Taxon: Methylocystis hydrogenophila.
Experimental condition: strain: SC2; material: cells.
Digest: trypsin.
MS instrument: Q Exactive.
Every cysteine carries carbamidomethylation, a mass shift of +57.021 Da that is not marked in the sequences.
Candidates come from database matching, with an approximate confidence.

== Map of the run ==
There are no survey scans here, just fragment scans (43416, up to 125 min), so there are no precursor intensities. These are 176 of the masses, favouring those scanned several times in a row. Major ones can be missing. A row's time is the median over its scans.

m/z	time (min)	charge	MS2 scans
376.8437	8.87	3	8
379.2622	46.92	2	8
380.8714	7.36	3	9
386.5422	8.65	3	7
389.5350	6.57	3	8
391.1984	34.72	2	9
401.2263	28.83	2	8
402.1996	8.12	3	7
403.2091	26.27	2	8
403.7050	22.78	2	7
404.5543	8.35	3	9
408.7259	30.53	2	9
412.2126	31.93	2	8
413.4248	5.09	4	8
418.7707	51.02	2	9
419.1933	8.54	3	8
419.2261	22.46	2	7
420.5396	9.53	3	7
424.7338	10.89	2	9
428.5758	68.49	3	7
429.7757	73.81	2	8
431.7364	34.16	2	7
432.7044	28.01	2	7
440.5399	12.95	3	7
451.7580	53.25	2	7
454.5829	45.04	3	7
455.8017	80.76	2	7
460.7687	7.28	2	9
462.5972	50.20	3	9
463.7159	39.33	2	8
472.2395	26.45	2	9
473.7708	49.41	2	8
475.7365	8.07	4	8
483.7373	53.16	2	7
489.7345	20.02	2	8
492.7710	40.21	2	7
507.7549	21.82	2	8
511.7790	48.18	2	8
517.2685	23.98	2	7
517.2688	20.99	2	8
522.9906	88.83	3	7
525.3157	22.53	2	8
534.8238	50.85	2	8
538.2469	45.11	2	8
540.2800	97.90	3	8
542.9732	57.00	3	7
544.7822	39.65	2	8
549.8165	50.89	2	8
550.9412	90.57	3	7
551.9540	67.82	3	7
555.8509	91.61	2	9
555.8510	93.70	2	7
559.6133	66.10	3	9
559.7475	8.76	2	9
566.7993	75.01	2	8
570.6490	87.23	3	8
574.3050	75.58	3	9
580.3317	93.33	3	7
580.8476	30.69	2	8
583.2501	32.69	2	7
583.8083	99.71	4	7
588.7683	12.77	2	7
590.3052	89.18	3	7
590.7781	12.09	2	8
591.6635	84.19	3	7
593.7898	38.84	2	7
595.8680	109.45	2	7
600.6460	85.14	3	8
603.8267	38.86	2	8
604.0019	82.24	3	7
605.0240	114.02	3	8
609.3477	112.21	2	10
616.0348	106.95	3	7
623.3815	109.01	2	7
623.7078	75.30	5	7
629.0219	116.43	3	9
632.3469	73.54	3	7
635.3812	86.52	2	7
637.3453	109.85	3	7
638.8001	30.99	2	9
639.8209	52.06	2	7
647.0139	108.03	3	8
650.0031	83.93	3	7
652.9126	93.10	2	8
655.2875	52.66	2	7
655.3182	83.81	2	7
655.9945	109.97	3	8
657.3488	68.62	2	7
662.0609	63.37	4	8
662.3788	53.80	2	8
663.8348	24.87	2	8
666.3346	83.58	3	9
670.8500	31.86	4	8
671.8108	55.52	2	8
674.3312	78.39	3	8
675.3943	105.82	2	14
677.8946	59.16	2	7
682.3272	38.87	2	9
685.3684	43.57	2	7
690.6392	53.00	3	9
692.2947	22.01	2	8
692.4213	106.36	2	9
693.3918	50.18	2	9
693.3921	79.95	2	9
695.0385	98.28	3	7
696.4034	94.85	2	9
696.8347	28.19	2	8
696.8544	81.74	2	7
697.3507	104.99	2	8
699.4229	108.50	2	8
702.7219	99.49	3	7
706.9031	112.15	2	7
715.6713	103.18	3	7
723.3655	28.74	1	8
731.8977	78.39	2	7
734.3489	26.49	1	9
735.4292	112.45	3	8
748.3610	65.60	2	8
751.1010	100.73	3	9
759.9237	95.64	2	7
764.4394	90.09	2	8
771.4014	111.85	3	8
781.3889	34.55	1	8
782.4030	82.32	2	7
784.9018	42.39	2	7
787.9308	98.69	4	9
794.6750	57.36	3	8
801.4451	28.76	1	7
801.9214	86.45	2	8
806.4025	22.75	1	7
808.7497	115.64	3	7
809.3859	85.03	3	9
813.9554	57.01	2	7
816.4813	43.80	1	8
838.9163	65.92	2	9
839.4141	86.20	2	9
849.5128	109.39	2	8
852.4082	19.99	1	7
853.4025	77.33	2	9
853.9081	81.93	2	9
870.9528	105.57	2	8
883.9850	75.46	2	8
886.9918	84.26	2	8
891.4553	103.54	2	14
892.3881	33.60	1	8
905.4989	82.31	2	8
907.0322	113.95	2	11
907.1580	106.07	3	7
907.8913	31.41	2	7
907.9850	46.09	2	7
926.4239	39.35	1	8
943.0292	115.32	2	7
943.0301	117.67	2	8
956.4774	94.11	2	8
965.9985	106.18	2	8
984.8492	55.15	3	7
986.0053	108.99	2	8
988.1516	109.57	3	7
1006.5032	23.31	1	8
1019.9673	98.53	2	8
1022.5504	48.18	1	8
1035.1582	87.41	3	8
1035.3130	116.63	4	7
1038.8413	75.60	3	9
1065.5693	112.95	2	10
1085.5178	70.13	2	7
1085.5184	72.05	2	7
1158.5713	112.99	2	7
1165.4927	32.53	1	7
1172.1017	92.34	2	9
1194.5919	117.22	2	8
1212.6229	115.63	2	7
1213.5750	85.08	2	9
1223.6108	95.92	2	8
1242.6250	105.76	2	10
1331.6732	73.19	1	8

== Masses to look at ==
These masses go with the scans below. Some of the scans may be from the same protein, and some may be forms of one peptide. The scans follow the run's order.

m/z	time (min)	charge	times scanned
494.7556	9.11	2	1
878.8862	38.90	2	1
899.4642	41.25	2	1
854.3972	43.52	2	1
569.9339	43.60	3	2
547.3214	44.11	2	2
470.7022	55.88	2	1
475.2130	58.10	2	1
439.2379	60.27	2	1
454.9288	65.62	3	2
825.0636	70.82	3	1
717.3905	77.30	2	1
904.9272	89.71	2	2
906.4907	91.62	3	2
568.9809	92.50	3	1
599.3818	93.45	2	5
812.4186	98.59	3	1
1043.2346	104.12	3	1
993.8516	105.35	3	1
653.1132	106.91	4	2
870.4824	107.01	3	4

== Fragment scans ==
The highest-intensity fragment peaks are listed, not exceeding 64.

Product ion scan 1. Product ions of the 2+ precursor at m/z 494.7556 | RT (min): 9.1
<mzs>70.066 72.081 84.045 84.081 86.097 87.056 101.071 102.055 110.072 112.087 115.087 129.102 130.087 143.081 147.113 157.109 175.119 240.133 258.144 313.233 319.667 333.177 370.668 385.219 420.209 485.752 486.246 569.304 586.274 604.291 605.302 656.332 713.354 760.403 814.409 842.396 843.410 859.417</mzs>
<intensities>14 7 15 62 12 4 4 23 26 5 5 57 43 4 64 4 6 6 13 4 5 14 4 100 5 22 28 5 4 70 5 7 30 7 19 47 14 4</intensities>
Fragment ions: 147.113 y1, 333.177 y3, 420.209 y4, 604.291 y6, 385.219 b3, 569.304 b5, 656.332 b6, 713.354 b7, 842.396 b8, 129.102 y1-H2O, 130.087 y1-NH3, 258.144 y2-H2O, 319.667 b6-H2O 2+, 814.409 a8, 485.752 parent-H2O 2+, 486.246 parent-NH3 2+, 70.066 imm P, 84.045 imm E-H2O, 84.081 imm K-NH3, 86.097 imm L/I, 102.055 imm E, 112.087 imm R-NH3
Sequences that fit:
#1 RIDPSSGEK | 0.99

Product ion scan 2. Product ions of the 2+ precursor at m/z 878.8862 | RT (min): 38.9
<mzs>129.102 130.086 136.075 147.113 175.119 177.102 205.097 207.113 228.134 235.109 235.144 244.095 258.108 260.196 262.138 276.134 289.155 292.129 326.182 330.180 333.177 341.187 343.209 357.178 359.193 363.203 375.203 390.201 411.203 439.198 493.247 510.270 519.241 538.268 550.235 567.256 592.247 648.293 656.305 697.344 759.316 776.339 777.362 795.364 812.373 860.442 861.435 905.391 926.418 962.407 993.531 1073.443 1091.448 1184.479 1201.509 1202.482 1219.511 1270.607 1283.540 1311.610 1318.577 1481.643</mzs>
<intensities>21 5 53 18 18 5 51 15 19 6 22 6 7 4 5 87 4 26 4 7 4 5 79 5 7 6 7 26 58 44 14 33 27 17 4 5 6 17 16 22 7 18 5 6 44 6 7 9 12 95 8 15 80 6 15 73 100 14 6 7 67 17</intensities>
Fragment ions: none made
Sequences that fit: none found

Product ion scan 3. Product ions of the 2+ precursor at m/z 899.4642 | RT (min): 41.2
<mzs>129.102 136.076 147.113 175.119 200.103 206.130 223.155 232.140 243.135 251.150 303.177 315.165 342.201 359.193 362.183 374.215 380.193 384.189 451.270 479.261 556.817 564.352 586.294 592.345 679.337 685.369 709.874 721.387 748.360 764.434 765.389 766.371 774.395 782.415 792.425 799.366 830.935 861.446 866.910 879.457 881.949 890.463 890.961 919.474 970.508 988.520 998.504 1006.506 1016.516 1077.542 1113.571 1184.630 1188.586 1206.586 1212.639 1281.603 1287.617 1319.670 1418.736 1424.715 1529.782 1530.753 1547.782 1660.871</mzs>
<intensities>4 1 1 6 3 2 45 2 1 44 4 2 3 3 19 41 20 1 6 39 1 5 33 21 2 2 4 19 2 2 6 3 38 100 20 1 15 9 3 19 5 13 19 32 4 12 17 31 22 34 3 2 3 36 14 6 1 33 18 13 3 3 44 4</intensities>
Fragment ions: 175.119 y1, 232.140 y2, 303.177 y3, 374.215 y4, 586.294 y6, 685.369 y7, 782.415 y8, 919.474 y9, 1006.506 y10, 1077.542 y11, 1206.586 y12, 1319.670 y13, 1418.736 y14, 709.874 y14 2+, 1547.782 y15, 774.395 y15 2+, 1660.871 y16, 830.935 y16 2+, 251.150 b2, 380.193 b3, 479.261 b4, 592.345 b5, 721.387 b6, 792.425 b7, 879.457 b8, 1016.516 b9, 1113.571 b10, 1212.639 b11, 1424.715 b13, 765.389 y8-NH3, 1188.586 y12-H2O, 1529.782 y15-H2O, 1530.753 y15-NH3, 362.183 b3-H2O, 861.446 b8-H2O, 998.504 b9-H2O, 223.155 a2, 451.270 a4, 564.352 a5, 764.434 a7, 988.520 a9, 890.463 parent-H2O 2+, 200.103 internal-AAG, 243.135 internal-IE, 342.201 internal-IEV, 890.961 parent-H2O 2+ isotope
Sequences that fit:
#1 HIEVIEASHPVPDAAGR | 0.99

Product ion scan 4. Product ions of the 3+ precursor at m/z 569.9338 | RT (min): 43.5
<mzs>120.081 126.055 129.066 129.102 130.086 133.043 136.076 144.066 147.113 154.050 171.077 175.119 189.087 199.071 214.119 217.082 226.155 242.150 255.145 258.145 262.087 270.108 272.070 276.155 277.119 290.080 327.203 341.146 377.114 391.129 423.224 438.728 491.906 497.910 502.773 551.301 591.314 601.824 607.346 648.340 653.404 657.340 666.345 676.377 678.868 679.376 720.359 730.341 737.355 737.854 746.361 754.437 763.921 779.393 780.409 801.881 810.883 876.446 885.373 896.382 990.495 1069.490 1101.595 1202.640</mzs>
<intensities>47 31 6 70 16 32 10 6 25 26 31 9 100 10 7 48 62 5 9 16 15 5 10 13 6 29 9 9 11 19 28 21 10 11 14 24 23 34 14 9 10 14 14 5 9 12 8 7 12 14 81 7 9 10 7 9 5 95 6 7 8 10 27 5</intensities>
Fragment ions: 147.113 y1, 276.155 y2, 423.224 y3, 607.346 y5, 779.393 y7, 876.446 y8, 438.728 y8 2+, 502.773 y9 2+, 1101.595 y10, 551.301 y10 2+, 1202.640 y11, 601.824 y11 2+, 666.345 y12 2+, 746.361 y13 2+, 497.910 y13 3+, 810.883 y14 2+, 217.082 b2, 377.114 b3, 129.102 y1-H2O, 130.086 y1-NH3, 258.145 y2-H2O, 657.340 y12-H2O 2+, 737.355 y13-H2O 2+, 737.854 y13-NH3 2+, 801.881 y14-H2O 2+, 199.071 b2-H2O, 189.087 a2, 226.155 internal-PK, 262.087 internal-EC-CO, 270.108 internal-PGD, 272.070 internal-EC-H2O, 277.119 internal-FE, 290.080 internal-EC, 327.203 internal-TPK, 341.146 internal-PGDA, 391.129 internal-CET, 120.081 imm F, 133.043 imm C(cam)
Sequences that fit:
#1 SECETPKPGDAIFEK | 0.99

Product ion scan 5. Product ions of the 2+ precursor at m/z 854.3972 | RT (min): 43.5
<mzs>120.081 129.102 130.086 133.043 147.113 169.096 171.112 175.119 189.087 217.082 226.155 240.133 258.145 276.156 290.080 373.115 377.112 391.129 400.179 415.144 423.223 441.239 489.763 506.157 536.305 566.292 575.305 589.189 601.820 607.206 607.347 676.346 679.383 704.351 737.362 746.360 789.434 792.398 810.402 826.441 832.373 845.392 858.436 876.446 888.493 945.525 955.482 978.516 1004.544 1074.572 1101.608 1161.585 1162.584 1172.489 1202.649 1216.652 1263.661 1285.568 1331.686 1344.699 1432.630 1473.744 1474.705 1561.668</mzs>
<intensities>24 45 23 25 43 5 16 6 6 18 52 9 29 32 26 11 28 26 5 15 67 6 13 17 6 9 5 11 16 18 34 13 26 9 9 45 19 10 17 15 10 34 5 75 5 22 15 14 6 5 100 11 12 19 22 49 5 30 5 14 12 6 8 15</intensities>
The same neutral mass as scan 4, in a different charge state and at about the same time. Shared peaks include scan 4's y2, y3, y5, y8, y10, y11, y11 2+ and y13 2+.
Fragment ions: 147.113 y1, 276.156 y2, 423.223 y3, 536.305 y4, 607.347 y5, 876.446 y8, 1004.544 y9, 1101.608 y10, 1202.649 y11, 601.820 y11 2+, 1331.686 y12, 746.360 y13 2+, 217.082 b2, 377.112 b3, 506.157 b4, 607.206 b5, 1172.489 b11, 1285.568 b12, 1432.630 b13, 1561.668 b14, 129.102 y1-H2O, 130.086 y1-NH3, 258.145 y2-H2O, 704.351 y6-H2O, 858.436 y8-H2O, 1474.705 y13-NH3, 737.362 y13-H2O 2+, 589.189 b5-H2O, 189.087 a2, 845.392 parent-H2O 2+, 226.155 internal-PK, 290.080 internal-EC, 373.115 internal-CET-H2O, 391.129 internal-CET, 566.292 internal-PKPGDA, 120.081 imm F, 133.043 imm C(cam)
Sequences that fit:
#1 SECETPKPGDAIFEK | 0.99

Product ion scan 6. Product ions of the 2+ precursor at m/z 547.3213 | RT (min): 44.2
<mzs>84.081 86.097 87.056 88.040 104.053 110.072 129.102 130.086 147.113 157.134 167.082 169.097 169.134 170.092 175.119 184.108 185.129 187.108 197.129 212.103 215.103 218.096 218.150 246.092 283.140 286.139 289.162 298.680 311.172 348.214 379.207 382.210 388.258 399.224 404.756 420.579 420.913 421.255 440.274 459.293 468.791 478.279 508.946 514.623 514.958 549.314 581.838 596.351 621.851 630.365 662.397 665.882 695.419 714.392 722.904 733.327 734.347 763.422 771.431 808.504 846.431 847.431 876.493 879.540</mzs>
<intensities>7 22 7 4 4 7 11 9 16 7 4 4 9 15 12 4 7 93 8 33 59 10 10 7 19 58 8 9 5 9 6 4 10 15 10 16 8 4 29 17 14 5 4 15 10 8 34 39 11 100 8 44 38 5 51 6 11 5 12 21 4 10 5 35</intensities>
Fragment ions: 147.113 y1, 218.150 y2, 388.258 y4, 459.293 y5, 596.351 y6, 298.680 y6 2+, 695.419 y7, 348.214 y7 2+, 808.504 y8, 404.756 y8 2+, 879.540 y9, 440.274 y9 2+, 215.103 b2, 286.139 b3, 399.224 b4, 382.210 b8 2+, 876.493 b9, 129.102 y1-H2O, 130.086 y1-NH3, 88.040 a1, 187.108 a2, 157.134 internal-AL-CO, 185.129 internal-AL, 379.207 internal-HAGI, 421.255 internal-ALVH, 84.081 imm K-NH3, 86.097 imm L/I, 110.072 imm H
Sequences that fit:
#1 DVALVHAGIAK | 0.99

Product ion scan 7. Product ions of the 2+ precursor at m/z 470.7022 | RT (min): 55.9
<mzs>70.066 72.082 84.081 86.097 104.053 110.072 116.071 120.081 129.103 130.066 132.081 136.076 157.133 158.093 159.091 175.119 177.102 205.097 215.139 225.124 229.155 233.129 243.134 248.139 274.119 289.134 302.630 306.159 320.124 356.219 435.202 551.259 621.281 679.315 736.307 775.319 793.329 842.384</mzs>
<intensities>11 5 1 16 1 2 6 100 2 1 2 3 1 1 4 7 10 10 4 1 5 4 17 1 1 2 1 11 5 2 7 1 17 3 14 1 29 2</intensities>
Fragment ions: 175.119 y1, 306.159 y2, 435.202 y3, 621.281 y4, 736.307 y5, 793.329 y6, 205.097 b2, 320.124 b3, 158.093 y1-NH3, 289.134 y2-NH3, 302.630 y4-NH3 2+, 775.319 y6-H2O, 177.102 a2, 104.053 imm M, 120.081 imm F, 159.091 imm W
Sequences that fit:
#1 FGDWEMR | 0.99

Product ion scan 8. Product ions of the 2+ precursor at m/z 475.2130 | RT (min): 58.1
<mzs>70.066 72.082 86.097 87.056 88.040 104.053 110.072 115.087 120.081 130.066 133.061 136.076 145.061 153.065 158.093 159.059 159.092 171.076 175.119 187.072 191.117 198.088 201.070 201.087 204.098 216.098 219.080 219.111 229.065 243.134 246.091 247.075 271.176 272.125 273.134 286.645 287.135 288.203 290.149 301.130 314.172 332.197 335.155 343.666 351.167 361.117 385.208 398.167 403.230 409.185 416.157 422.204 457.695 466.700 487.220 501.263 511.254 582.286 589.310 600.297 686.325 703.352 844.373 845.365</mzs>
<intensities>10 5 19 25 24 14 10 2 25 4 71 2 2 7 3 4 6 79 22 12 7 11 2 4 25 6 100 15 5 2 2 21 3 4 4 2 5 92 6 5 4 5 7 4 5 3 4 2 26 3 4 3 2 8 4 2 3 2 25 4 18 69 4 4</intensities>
Fragment ions: 175.119 y1, 288.203 y2, 403.230 y3, 589.310 y4, 703.352 y5, 247.075 b2, 361.117 b3, 158.093 y1-NH3, 271.176 y2-NH3, 286.645 y4-NH3 2+, 686.325 y5-NH3, 343.666 y5-NH3 2+, 409.185 y6-NH3 2+, 229.065 b2-H2O, 88.040 a1, 219.080 a2, 466.700 parent-NH3 2+, 246.091 internal-MN, 273.134 internal-NW-CO, 301.130 internal-NW, 416.157 internal-NWD, 86.097 imm L/I, 87.056 imm N, 104.053 imm M, 159.092 imm W
Sequences that fit:
#1 DMNWDIR | 0.99

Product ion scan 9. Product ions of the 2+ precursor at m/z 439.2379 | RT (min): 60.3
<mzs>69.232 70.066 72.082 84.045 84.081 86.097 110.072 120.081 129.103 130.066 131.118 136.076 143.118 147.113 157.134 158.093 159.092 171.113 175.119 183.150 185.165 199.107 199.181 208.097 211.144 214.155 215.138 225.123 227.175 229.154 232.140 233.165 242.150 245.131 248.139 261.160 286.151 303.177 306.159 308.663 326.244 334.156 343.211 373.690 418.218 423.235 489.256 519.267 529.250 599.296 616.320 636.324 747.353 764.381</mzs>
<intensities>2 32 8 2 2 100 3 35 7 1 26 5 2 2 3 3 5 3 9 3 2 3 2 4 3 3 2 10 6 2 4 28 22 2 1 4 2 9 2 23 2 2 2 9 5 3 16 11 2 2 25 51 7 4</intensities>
Fragment ions: 175.119 y1, 232.140 y2, 303.177 y3, 489.256 y4, 245.131 y4 2+, 636.324 y5, 764.381 y6, 242.150 b2, 158.093 y1-NH3, 286.151 y3-NH3, 747.353 y6-NH3, 225.123 b2-NH3, 214.155 a2, 306.159 internal-FW-CO, 334.156 internal-FW, 84.045 imm Q-NH3, 86.097 imm L/I, 120.081 imm F, 159.092 imm W
Sequences that fit:
#1 LQFWAGR | 0.99

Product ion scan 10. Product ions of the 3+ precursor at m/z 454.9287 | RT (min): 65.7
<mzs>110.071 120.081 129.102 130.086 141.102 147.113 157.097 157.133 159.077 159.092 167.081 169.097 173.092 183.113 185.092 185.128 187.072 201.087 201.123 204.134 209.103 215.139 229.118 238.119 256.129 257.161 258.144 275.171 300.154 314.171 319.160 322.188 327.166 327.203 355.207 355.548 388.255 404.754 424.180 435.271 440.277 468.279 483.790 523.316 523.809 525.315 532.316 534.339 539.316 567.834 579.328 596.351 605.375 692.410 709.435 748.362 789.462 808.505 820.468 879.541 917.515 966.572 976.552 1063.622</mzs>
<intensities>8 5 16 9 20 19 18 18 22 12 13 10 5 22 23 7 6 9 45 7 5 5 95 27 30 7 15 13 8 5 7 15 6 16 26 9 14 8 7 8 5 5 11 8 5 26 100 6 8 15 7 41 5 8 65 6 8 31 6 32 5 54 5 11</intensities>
Fragment ions: none made
Sequences that fit: unassigned

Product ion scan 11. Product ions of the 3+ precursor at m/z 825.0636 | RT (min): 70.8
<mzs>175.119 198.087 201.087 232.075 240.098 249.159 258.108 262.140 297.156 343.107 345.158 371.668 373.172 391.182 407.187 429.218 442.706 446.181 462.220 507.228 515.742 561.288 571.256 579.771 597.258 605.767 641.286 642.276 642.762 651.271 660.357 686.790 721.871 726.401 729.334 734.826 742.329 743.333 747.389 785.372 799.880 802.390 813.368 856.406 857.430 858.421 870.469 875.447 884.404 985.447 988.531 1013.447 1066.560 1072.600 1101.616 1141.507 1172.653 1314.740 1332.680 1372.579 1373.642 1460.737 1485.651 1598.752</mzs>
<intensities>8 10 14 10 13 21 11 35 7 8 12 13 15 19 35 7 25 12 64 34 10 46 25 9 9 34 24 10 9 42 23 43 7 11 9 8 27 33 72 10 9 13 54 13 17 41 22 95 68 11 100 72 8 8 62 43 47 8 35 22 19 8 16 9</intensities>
Fragment ions: none made
Sequences that fit: no confident match

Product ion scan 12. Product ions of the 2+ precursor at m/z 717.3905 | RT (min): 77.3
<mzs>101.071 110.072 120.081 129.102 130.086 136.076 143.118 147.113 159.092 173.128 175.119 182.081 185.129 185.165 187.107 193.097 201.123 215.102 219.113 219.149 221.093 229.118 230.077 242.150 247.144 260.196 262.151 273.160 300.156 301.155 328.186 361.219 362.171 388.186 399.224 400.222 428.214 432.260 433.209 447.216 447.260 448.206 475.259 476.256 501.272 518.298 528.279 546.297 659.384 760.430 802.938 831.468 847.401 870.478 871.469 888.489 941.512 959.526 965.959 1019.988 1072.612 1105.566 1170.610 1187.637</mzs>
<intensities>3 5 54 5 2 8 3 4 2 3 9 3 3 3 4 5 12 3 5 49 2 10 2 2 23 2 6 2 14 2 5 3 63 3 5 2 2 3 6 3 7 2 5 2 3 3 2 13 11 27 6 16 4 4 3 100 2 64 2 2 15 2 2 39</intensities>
Fragment ions: 175.119 y1, 262.151 y2, 361.219 y3, 432.260 y4, 659.384 y6, 760.430 y7, 831.468 y8, 959.526 y10, 1072.612 y11, 1187.637 y12, 247.144 b2, 362.171 b3, 475.259 b4, 546.297 b5, 888.489 b9, 871.469 y9-NH3, 941.512 y10-H2O, 1170.610 y12-NH3, 528.279 b5-H2O, 870.478 b9-H2O, 219.149 a2, 447.260 a4, 518.298 a5, 185.129 internal-LA, 187.107 internal-VS, 201.123 internal-DL-CO, 215.102 internal-VD, 229.118 internal-DL, 242.150 internal-LAG, 300.156 internal-DLA, 328.186 internal-VDL, 399.224 internal-VDLA, 400.222 internal-ATIN, 120.081 imm F
Sequences that fit:
#1 FVDLAGATINAVSR | 0.99

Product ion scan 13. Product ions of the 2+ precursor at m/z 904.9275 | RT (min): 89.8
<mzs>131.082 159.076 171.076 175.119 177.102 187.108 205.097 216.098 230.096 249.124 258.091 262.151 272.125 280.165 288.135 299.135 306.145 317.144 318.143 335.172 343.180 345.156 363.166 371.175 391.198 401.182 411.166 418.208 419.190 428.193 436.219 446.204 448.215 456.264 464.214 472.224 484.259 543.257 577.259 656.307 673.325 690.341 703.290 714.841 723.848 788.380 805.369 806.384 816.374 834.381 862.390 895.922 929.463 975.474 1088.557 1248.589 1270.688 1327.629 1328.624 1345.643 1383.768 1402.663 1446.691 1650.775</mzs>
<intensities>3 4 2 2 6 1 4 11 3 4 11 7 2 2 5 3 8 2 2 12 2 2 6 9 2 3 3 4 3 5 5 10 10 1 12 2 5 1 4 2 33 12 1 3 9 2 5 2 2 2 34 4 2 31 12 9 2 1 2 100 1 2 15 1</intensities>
Fragment ions: none made
Sequences that fit: unknown

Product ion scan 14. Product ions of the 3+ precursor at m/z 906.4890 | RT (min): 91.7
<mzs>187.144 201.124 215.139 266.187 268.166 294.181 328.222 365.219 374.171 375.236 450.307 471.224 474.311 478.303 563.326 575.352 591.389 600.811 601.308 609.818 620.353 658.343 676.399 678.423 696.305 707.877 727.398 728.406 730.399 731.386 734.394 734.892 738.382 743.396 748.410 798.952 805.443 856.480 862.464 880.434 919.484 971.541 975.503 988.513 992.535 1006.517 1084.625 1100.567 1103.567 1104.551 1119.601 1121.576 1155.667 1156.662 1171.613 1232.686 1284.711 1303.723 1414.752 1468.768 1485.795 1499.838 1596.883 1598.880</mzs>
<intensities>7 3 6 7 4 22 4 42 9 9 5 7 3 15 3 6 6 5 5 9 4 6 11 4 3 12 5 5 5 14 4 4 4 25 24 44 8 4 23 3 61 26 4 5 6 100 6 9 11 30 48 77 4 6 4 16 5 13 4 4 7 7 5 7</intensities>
Fragment ions: 375.236 y3, 575.352 y5, 676.399 y6, 805.443 y7, 862.464 y8, 919.484 y9, 1006.517 y10, 1119.601 y11, 1232.686 y12, 1303.723 y13, 1499.838 y15, 1596.883 y16, 798.952 y16 2+, 563.326 b5, 620.353 b6, 748.410 b7, 992.535 b9, 1121.576 b10, 609.818 b11 2+, 658.343 b12 2+, 1414.752 b13, 707.877 b13 2+, 1485.795 b14, 743.396 b14 2+, 1598.880 b15, 856.480 b16 2+, 988.513 y10-H2O, 730.399 b7-H2O, 731.386 b7-NH3, 975.503 b9-NH3, 1103.567 b10-H2O, 1104.551 b10-NH3, 600.811 b11-H2O 2+, 601.308 b11-NH3 2+, 1468.768 b14-NH3, 734.394 b14-H2O 2+, 201.124 internal-IS, 268.166 internal-PVA, 294.181 internal-PPV, 365.219 internal-PPVA, 374.171 internal-PFE, 471.224 internal-PFEP, 478.303 internal-PPVAI, 591.389 internal-PPVAII, 734.892 b14-H2O 2+ isotope
Sequences that fit:
#1 QIALHGQPFEPPVAIISGGETTVTVR | 0.99

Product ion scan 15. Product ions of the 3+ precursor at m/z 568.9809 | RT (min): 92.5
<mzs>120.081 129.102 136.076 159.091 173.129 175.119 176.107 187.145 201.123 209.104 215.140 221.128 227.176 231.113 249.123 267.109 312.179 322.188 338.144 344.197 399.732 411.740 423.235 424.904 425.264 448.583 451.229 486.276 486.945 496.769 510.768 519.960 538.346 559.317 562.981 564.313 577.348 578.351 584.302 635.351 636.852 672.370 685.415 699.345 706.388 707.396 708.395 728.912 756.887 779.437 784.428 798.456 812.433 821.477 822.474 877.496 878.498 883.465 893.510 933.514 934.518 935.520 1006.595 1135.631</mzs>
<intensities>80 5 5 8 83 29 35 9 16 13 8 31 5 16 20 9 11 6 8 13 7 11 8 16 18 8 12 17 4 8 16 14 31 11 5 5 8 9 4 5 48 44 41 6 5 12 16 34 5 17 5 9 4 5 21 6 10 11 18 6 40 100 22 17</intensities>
Fragment ions: none made
Sequences that fit: no reliable match

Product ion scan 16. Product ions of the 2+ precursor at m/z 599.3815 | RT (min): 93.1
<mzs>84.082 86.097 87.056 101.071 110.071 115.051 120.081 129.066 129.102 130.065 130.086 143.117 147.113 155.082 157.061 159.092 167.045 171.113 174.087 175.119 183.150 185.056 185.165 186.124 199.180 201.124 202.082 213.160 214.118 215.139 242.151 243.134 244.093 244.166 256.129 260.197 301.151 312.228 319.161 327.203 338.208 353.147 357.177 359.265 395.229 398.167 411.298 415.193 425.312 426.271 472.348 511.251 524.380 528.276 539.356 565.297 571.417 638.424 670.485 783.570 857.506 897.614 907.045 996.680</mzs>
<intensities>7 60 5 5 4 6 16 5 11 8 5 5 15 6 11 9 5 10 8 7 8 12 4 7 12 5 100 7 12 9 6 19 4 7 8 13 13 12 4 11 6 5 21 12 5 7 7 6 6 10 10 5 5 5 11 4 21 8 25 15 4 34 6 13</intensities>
Fragment ions: 147.113 y1, 260.197 y2, 359.265 y3, 472.348 y4, 571.417 y5, 670.485 y6, 783.570 y7, 897.614 y8, 996.680 y9, 202.082 b2, 301.151 b3, 415.193 b4, 528.276 b5, 129.102 y1-H2O, 130.086 y1-NH3, 185.056 b2-NH3, 398.167 b4-NH3, 511.251 b5-NH3, 174.087 a2, 185.165 internal-LV-CO, 186.124 internal-NV-CO, 213.160 internal-LV, 214.118 internal-NV, 312.228 internal-LVV, 327.203 internal-VNL, 411.298 internal-VVIV, 425.312 internal-LVVI, 426.271 internal-VNLV, 84.082 imm K-NH3, 86.097 imm L/I, 87.056 imm N
Sequences that fit:
#1 SNVNLVVIVLK | 0.99

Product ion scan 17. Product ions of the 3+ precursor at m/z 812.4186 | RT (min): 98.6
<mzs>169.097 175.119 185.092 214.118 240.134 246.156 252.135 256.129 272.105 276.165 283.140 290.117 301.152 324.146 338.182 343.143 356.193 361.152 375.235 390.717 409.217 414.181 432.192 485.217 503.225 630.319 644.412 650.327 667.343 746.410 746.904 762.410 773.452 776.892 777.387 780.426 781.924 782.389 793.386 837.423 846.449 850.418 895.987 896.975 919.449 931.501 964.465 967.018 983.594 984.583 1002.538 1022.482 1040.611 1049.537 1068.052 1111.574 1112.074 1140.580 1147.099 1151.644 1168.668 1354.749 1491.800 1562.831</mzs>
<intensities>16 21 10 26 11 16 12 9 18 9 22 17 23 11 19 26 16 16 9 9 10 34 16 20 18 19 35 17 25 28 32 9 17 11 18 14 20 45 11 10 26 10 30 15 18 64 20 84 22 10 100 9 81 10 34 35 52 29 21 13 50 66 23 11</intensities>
Fragment ions: 175.119 y1, 276.165 y2, 375.235 y3, 644.412 y6, 773.452 y7, 983.594 y9, 1040.611 y10, 1168.668 y11, 1354.749 y12, 1491.800 y13, 746.410 y13 2+, 1562.831 y14, 781.924 y14 2+, 846.449 y15 2+, 895.987 y16 2+, 931.501 y17 2+, 967.018 y18 2+, 1002.538 y19 2+, 1068.052 y20 2+, 1111.574 y21 2+, 1147.099 y22 2+, 214.118 b3, 301.152 b4, 432.192 b5, 503.225 b6, 1151.644 y11-NH3, 283.140 b4-H2O, 414.181 b5-H2O, 485.217 b6-H2O, 272.105 internal-ASM-H2O, 290.117 internal-ASM, 324.146 internal-HW, 361.152 internal-AASM, 1112.074 y21 2+ isotope
Sequences that fit:
#1 AAASMAAAVEAHWQGPLEGLVVTR | 0.99

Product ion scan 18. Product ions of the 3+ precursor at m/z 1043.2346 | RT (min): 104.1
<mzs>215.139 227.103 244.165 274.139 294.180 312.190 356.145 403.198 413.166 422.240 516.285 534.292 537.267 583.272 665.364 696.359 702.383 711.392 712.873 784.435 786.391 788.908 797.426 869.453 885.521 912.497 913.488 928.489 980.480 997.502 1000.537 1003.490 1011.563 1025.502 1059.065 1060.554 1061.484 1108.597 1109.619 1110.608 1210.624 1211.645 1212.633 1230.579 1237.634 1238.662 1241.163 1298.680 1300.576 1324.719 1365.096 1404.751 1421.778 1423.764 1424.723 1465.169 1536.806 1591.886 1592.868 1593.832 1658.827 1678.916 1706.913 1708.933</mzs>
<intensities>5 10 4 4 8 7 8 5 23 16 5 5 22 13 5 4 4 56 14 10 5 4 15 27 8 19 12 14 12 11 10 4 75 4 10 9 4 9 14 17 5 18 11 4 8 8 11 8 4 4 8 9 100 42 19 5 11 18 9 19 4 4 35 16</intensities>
Fragment ions: 422.240 y4, 537.267 y5, 665.364 y6, 869.453 y8, 997.502 y9, 1110.608 y10, 1211.645 y11, 1324.719 y12, 1421.778 y13, 711.392 y13 2+, 1591.886 y15, 1059.065 y20 2+, 1241.163 y23 2+, 274.139 b3, 534.292 b5, 784.435 b7, 912.497 b8, 1011.563 b9, 1536.806 b14, 1593.832 b15, 797.426 b15 2+, 1706.913 b16, 980.480 y9-NH3, 1404.751 y13-NH3, 702.383 y13-H2O 2+, 403.198 b4-H2O, 516.285 b5-H2O, 788.908 b15-NH3 2+, 1000.537 b19-H2O 2+, 1678.916 a16, 215.139 internal-LT, 227.103 internal-PE, 294.180 internal-PLT-H2O, 312.190 internal-PLT, 356.145 internal-PEE, 413.166 internal-PEEG, 583.272 internal-PEEGIG
Sequences that fit:
#1 TATFIIHQVPEEGIGLPLTLQGFKDGFAK | 0.99

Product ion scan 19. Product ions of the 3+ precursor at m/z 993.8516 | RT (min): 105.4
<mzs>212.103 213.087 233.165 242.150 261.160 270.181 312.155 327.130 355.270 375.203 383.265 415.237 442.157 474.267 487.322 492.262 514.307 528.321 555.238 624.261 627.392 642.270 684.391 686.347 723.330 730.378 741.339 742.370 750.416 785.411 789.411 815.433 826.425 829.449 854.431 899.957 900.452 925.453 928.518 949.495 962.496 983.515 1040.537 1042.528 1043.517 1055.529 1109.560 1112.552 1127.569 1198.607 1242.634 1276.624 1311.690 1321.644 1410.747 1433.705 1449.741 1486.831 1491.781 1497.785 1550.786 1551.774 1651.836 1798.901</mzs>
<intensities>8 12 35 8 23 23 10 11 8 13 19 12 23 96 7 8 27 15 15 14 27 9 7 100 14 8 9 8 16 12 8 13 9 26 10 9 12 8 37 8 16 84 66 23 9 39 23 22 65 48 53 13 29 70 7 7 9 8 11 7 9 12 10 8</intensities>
Fragment ions: 474.267 y4, 686.347 y6, 785.411 y7, 983.515 y9, 492.262 y9 2+, 1040.537 y10, 1127.569 y11, 1198.607 y12, 1311.690 y13, 1410.747 y14, 1497.785 y15, 270.181 b3, 383.265 b4, 514.307 b5, 627.392 b6, 829.449 b8, 928.518 b9, 1109.560 y11-H2O, 1551.774 b15-H2O, 1651.836 b16-NH3, 355.270 a4, 212.103 internal-PN, 213.087 internal-PD, 312.155 internal-DVP, 327.130 internal-PND, 415.237 internal-VALM, 442.157 internal-PNDD, 555.238 internal-PNDDL, 642.270 internal-PNDDLS
Sequences that fit:
#1 VVALMISDVPNDDLSVIASGPTVPDPTTR | 0.99

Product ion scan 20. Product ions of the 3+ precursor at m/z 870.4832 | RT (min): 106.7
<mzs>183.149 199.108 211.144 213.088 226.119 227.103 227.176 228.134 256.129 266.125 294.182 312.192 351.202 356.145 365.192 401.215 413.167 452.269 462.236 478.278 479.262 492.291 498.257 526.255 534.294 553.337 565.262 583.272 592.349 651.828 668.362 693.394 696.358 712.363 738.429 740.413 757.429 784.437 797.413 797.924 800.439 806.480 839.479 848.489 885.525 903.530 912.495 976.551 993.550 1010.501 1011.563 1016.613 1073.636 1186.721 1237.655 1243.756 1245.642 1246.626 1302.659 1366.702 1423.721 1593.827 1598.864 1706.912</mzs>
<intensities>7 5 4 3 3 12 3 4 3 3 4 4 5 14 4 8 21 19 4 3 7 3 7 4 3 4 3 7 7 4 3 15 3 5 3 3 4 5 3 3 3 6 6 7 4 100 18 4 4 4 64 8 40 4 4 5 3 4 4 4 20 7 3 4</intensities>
Relative to scan 18, the neutral mass is about 518.25 Da lighter. The peaks in common include scan 18's b5, b7, b8, b9, b15, b15 2+ and b16. Shifted by that mass: scan 18's y8 to 351.202 (y3 here), y10 to 592.349 (y5 here), y11 to 693.394 (y6 here), y12 to 806.480 (y7 here), y13 to 903.530 (y8 here).
Fragment ions: 294.182 y2, 351.202 y3, 479.262 y4, 592.349 y5, 693.394 y6, 806.480 y7, 903.530 y8, 452.269 y8 2+, 1016.613 y9, 1073.636 y10, 1186.721 y11, 534.294 b5, 784.437 b7, 912.495 b8, 1011.563 b9, 1237.655 b11, 1366.702 b12, 1423.721 b13, 712.363 b13 2+, 1593.827 b15, 797.413 b15 2+, 1706.912 b16, 462.236 y4-NH3, 885.525 y8-H2O, 256.129 b3-H2O, 993.550 b9-H2O, 183.149 internal-LP-CO, 199.108 internal-PE-CO, 211.144 internal-LP, 227.103 internal-PE, 227.176 internal-II, 228.134 internal-QV, 266.125 internal-HQ, 312.192 internal-PLT, 356.145 internal-PEE, 365.192 internal-HQV, 413.167 internal-PEEG, 478.278 internal-IHQV, 492.291 internal-IIHQ, 526.255 internal-PEEGI, 553.337 internal-PLTLQ, 583.272 internal-PEEGIG
Sequences that fit:
#1 TATFIIHQVPEEGIGLPLTLQGFK | 0.99

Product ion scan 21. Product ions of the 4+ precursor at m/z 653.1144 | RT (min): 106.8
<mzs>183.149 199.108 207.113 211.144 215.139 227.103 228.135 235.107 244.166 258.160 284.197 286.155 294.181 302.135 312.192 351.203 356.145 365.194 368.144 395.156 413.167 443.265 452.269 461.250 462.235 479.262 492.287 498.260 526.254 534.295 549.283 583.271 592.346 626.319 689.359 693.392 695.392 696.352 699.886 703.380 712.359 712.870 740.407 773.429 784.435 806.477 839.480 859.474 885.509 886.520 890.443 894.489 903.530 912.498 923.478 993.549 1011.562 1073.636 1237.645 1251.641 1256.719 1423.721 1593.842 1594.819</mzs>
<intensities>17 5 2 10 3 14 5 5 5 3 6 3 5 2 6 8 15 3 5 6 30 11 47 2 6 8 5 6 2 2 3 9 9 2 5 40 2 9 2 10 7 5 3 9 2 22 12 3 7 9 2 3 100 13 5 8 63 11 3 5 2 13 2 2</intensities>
The same neutral mass as scan 20, at another charge and at about the same time. Recurring here: that scan's y3, y4, y5, y6, y7, y8, y8 2+ and y10.
Fragment ions: 294.181 y2, 351.203 y3, 479.262 y4, 592.346 y5, 693.392 y6, 806.477 y7, 903.530 y8, 452.269 y8 2+, 1073.636 y10, 534.295 b5, 784.435 b7, 912.498 b8, 1011.562 b9, 1423.721 b13, 712.359 b13 2+, 1593.842 b15, 461.250 y4-H2O, 462.235 y4-NH3, 443.265 y8-H2O 2+, 894.489 b8-H2O, 993.549 b9-H2O, 183.149 internal-LP-CO, 199.108 internal-PE-CO, 211.144 internal-LP, 215.139 internal-LT, 227.103 internal-PE, 228.135 internal-QV, 284.197 internal-IGL, 312.192 internal-PLT, 356.145 internal-PEE, 365.194 internal-HQV, 413.167 internal-PEEG, 526.254 internal-PEEGI, 583.271 internal-PEEGIG
Sequences that fit:
#1 TATFIIHQVPEEGIGLPLTLQGFK | 0.99

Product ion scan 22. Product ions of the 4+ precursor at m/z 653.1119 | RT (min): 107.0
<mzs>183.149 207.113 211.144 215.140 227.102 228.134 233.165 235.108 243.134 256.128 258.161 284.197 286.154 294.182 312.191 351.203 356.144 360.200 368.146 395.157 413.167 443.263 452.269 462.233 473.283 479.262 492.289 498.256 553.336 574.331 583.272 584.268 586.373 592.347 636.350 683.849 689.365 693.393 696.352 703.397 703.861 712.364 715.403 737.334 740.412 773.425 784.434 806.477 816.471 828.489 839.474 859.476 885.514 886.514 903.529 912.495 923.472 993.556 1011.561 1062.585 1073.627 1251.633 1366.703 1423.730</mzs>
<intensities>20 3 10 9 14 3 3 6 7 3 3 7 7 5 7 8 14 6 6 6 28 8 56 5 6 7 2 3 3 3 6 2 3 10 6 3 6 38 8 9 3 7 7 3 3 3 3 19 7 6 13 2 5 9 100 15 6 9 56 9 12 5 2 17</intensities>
Same neutral mass as scan 20, in a different charge state and at about the same time. Recurring here: that scan's y3, y4, y5, y6, y7, y8, y8 2+ and y10.
Fragment ions: 294.182 y2, 351.203 y3, 479.262 y4, 592.347 y5, 693.393 y6, 806.477 y7, 903.529 y8, 452.269 y8 2+, 1073.627 y10, 784.434 b7, 912.495 b8, 1011.561 b9, 1366.703 b12, 683.849 b12 2+, 1423.730 b13, 712.364 b13 2+, 462.233 y4-NH3, 885.514 y8-H2O, 443.263 y8-H2O 2+, 256.128 b3-H2O, 993.556 b9-H2O, 183.149 internal-LP-CO, 211.144 internal-LP, 215.140 internal-LT, 227.102 internal-PE, 228.134 internal-QV, 284.197 internal-IGL, 312.191 internal-PLT, 356.144 internal-PEE, 413.167 internal-PEEG, 553.336 internal-PLTLQ, 583.272 internal-PEEGIG
Sequences that fit:
#1 TATFIIHQVPEEGIGLPLTLQGFK | 0.99

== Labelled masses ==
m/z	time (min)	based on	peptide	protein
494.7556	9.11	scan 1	RIDPSSGEK	AI-2E family transporter (A0ABX6EJR0)
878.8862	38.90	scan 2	not assigned	-
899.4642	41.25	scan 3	HIEVIEASHPVPDAAGR	Glycerate kinase (A0ABX6EKR3)
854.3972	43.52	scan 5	SECETPKPGDAIFEK	Glycerate kinase (A0ABX6EKR3)
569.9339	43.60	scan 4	SECETPKPGDAIFEK	Glycerate kinase (A0ABX6EKR3)
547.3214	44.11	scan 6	DVALVHAGIAK	Glycerate kinase (A0ABX6EKR3)
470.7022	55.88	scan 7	FGDWEMR	Invasion associated locus B family protein (A0A3G8M416)
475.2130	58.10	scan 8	DMNWDIR	Uncharacterized protein (A0A3G8M6S9)
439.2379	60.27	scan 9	LQFWAGR	FAD-binding protein (A0A3G8M5D9)
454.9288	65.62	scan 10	not assigned	-
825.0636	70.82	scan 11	not assigned	-
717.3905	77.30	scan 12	FVDLAGATINAVSR	AI-2E family transporter (A0ABX6EJR0)
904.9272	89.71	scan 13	not assigned	-
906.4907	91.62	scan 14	QIALHGQPFEPPVAIISGGETTVTVR	a variant or close relative of Glycerate kinase (A0ABX6EKR3)
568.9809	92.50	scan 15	not assigned	-
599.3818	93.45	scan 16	SNVNLVVIVLK	Invasion associated locus B family protein (A0A3G8M416)
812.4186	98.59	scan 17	AAASMAAAVEAHWQGPLEGLVVTR	Glycerate kinase (A0ABX6EKR3)
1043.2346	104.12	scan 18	TATFIIHQVPEEGIGLPLTLQGFKDGFAK	Invasion associated locus B family protein (A0A3G8M416)
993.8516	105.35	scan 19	VVALMISDVPNDDLSVIASGPTVPDPTTR	Glycerate kinase (A0ABX6EKR3)
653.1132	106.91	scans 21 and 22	TATFIIHQVPEEGIGLPLTLQGFK	Invasion associated locus B family protein (A0A3G8M416)
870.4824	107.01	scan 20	TATFIIHQVPEEGIGLPLTLQGFK	Invasion associated locus B family protein (A0A3G8M416)

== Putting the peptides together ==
- Scans 1 and 12: 2 peptides of AI-2E family transporter (F7D13_13315, A0ABX6EJR0, Methylocystis rosea). These scans cover residues 203-225 of its 387 residues.
- Scans 3, 4, 5, 6, 14, 17 and 19: 6 peptides of Glycerate kinase (F7D13_11815, A0ABX6EKR3, Methylocystis rosea) or of its close relatives.
- Scans 7, 16, 18, 20, 21 and 22: 4 peptides of Invasion associated locus B family protein (EHO51_02910, A0A3G8M416, Methylocystis rosea). These scans cover residues 44-50, 74-84 and 148-176 of its 178 residues.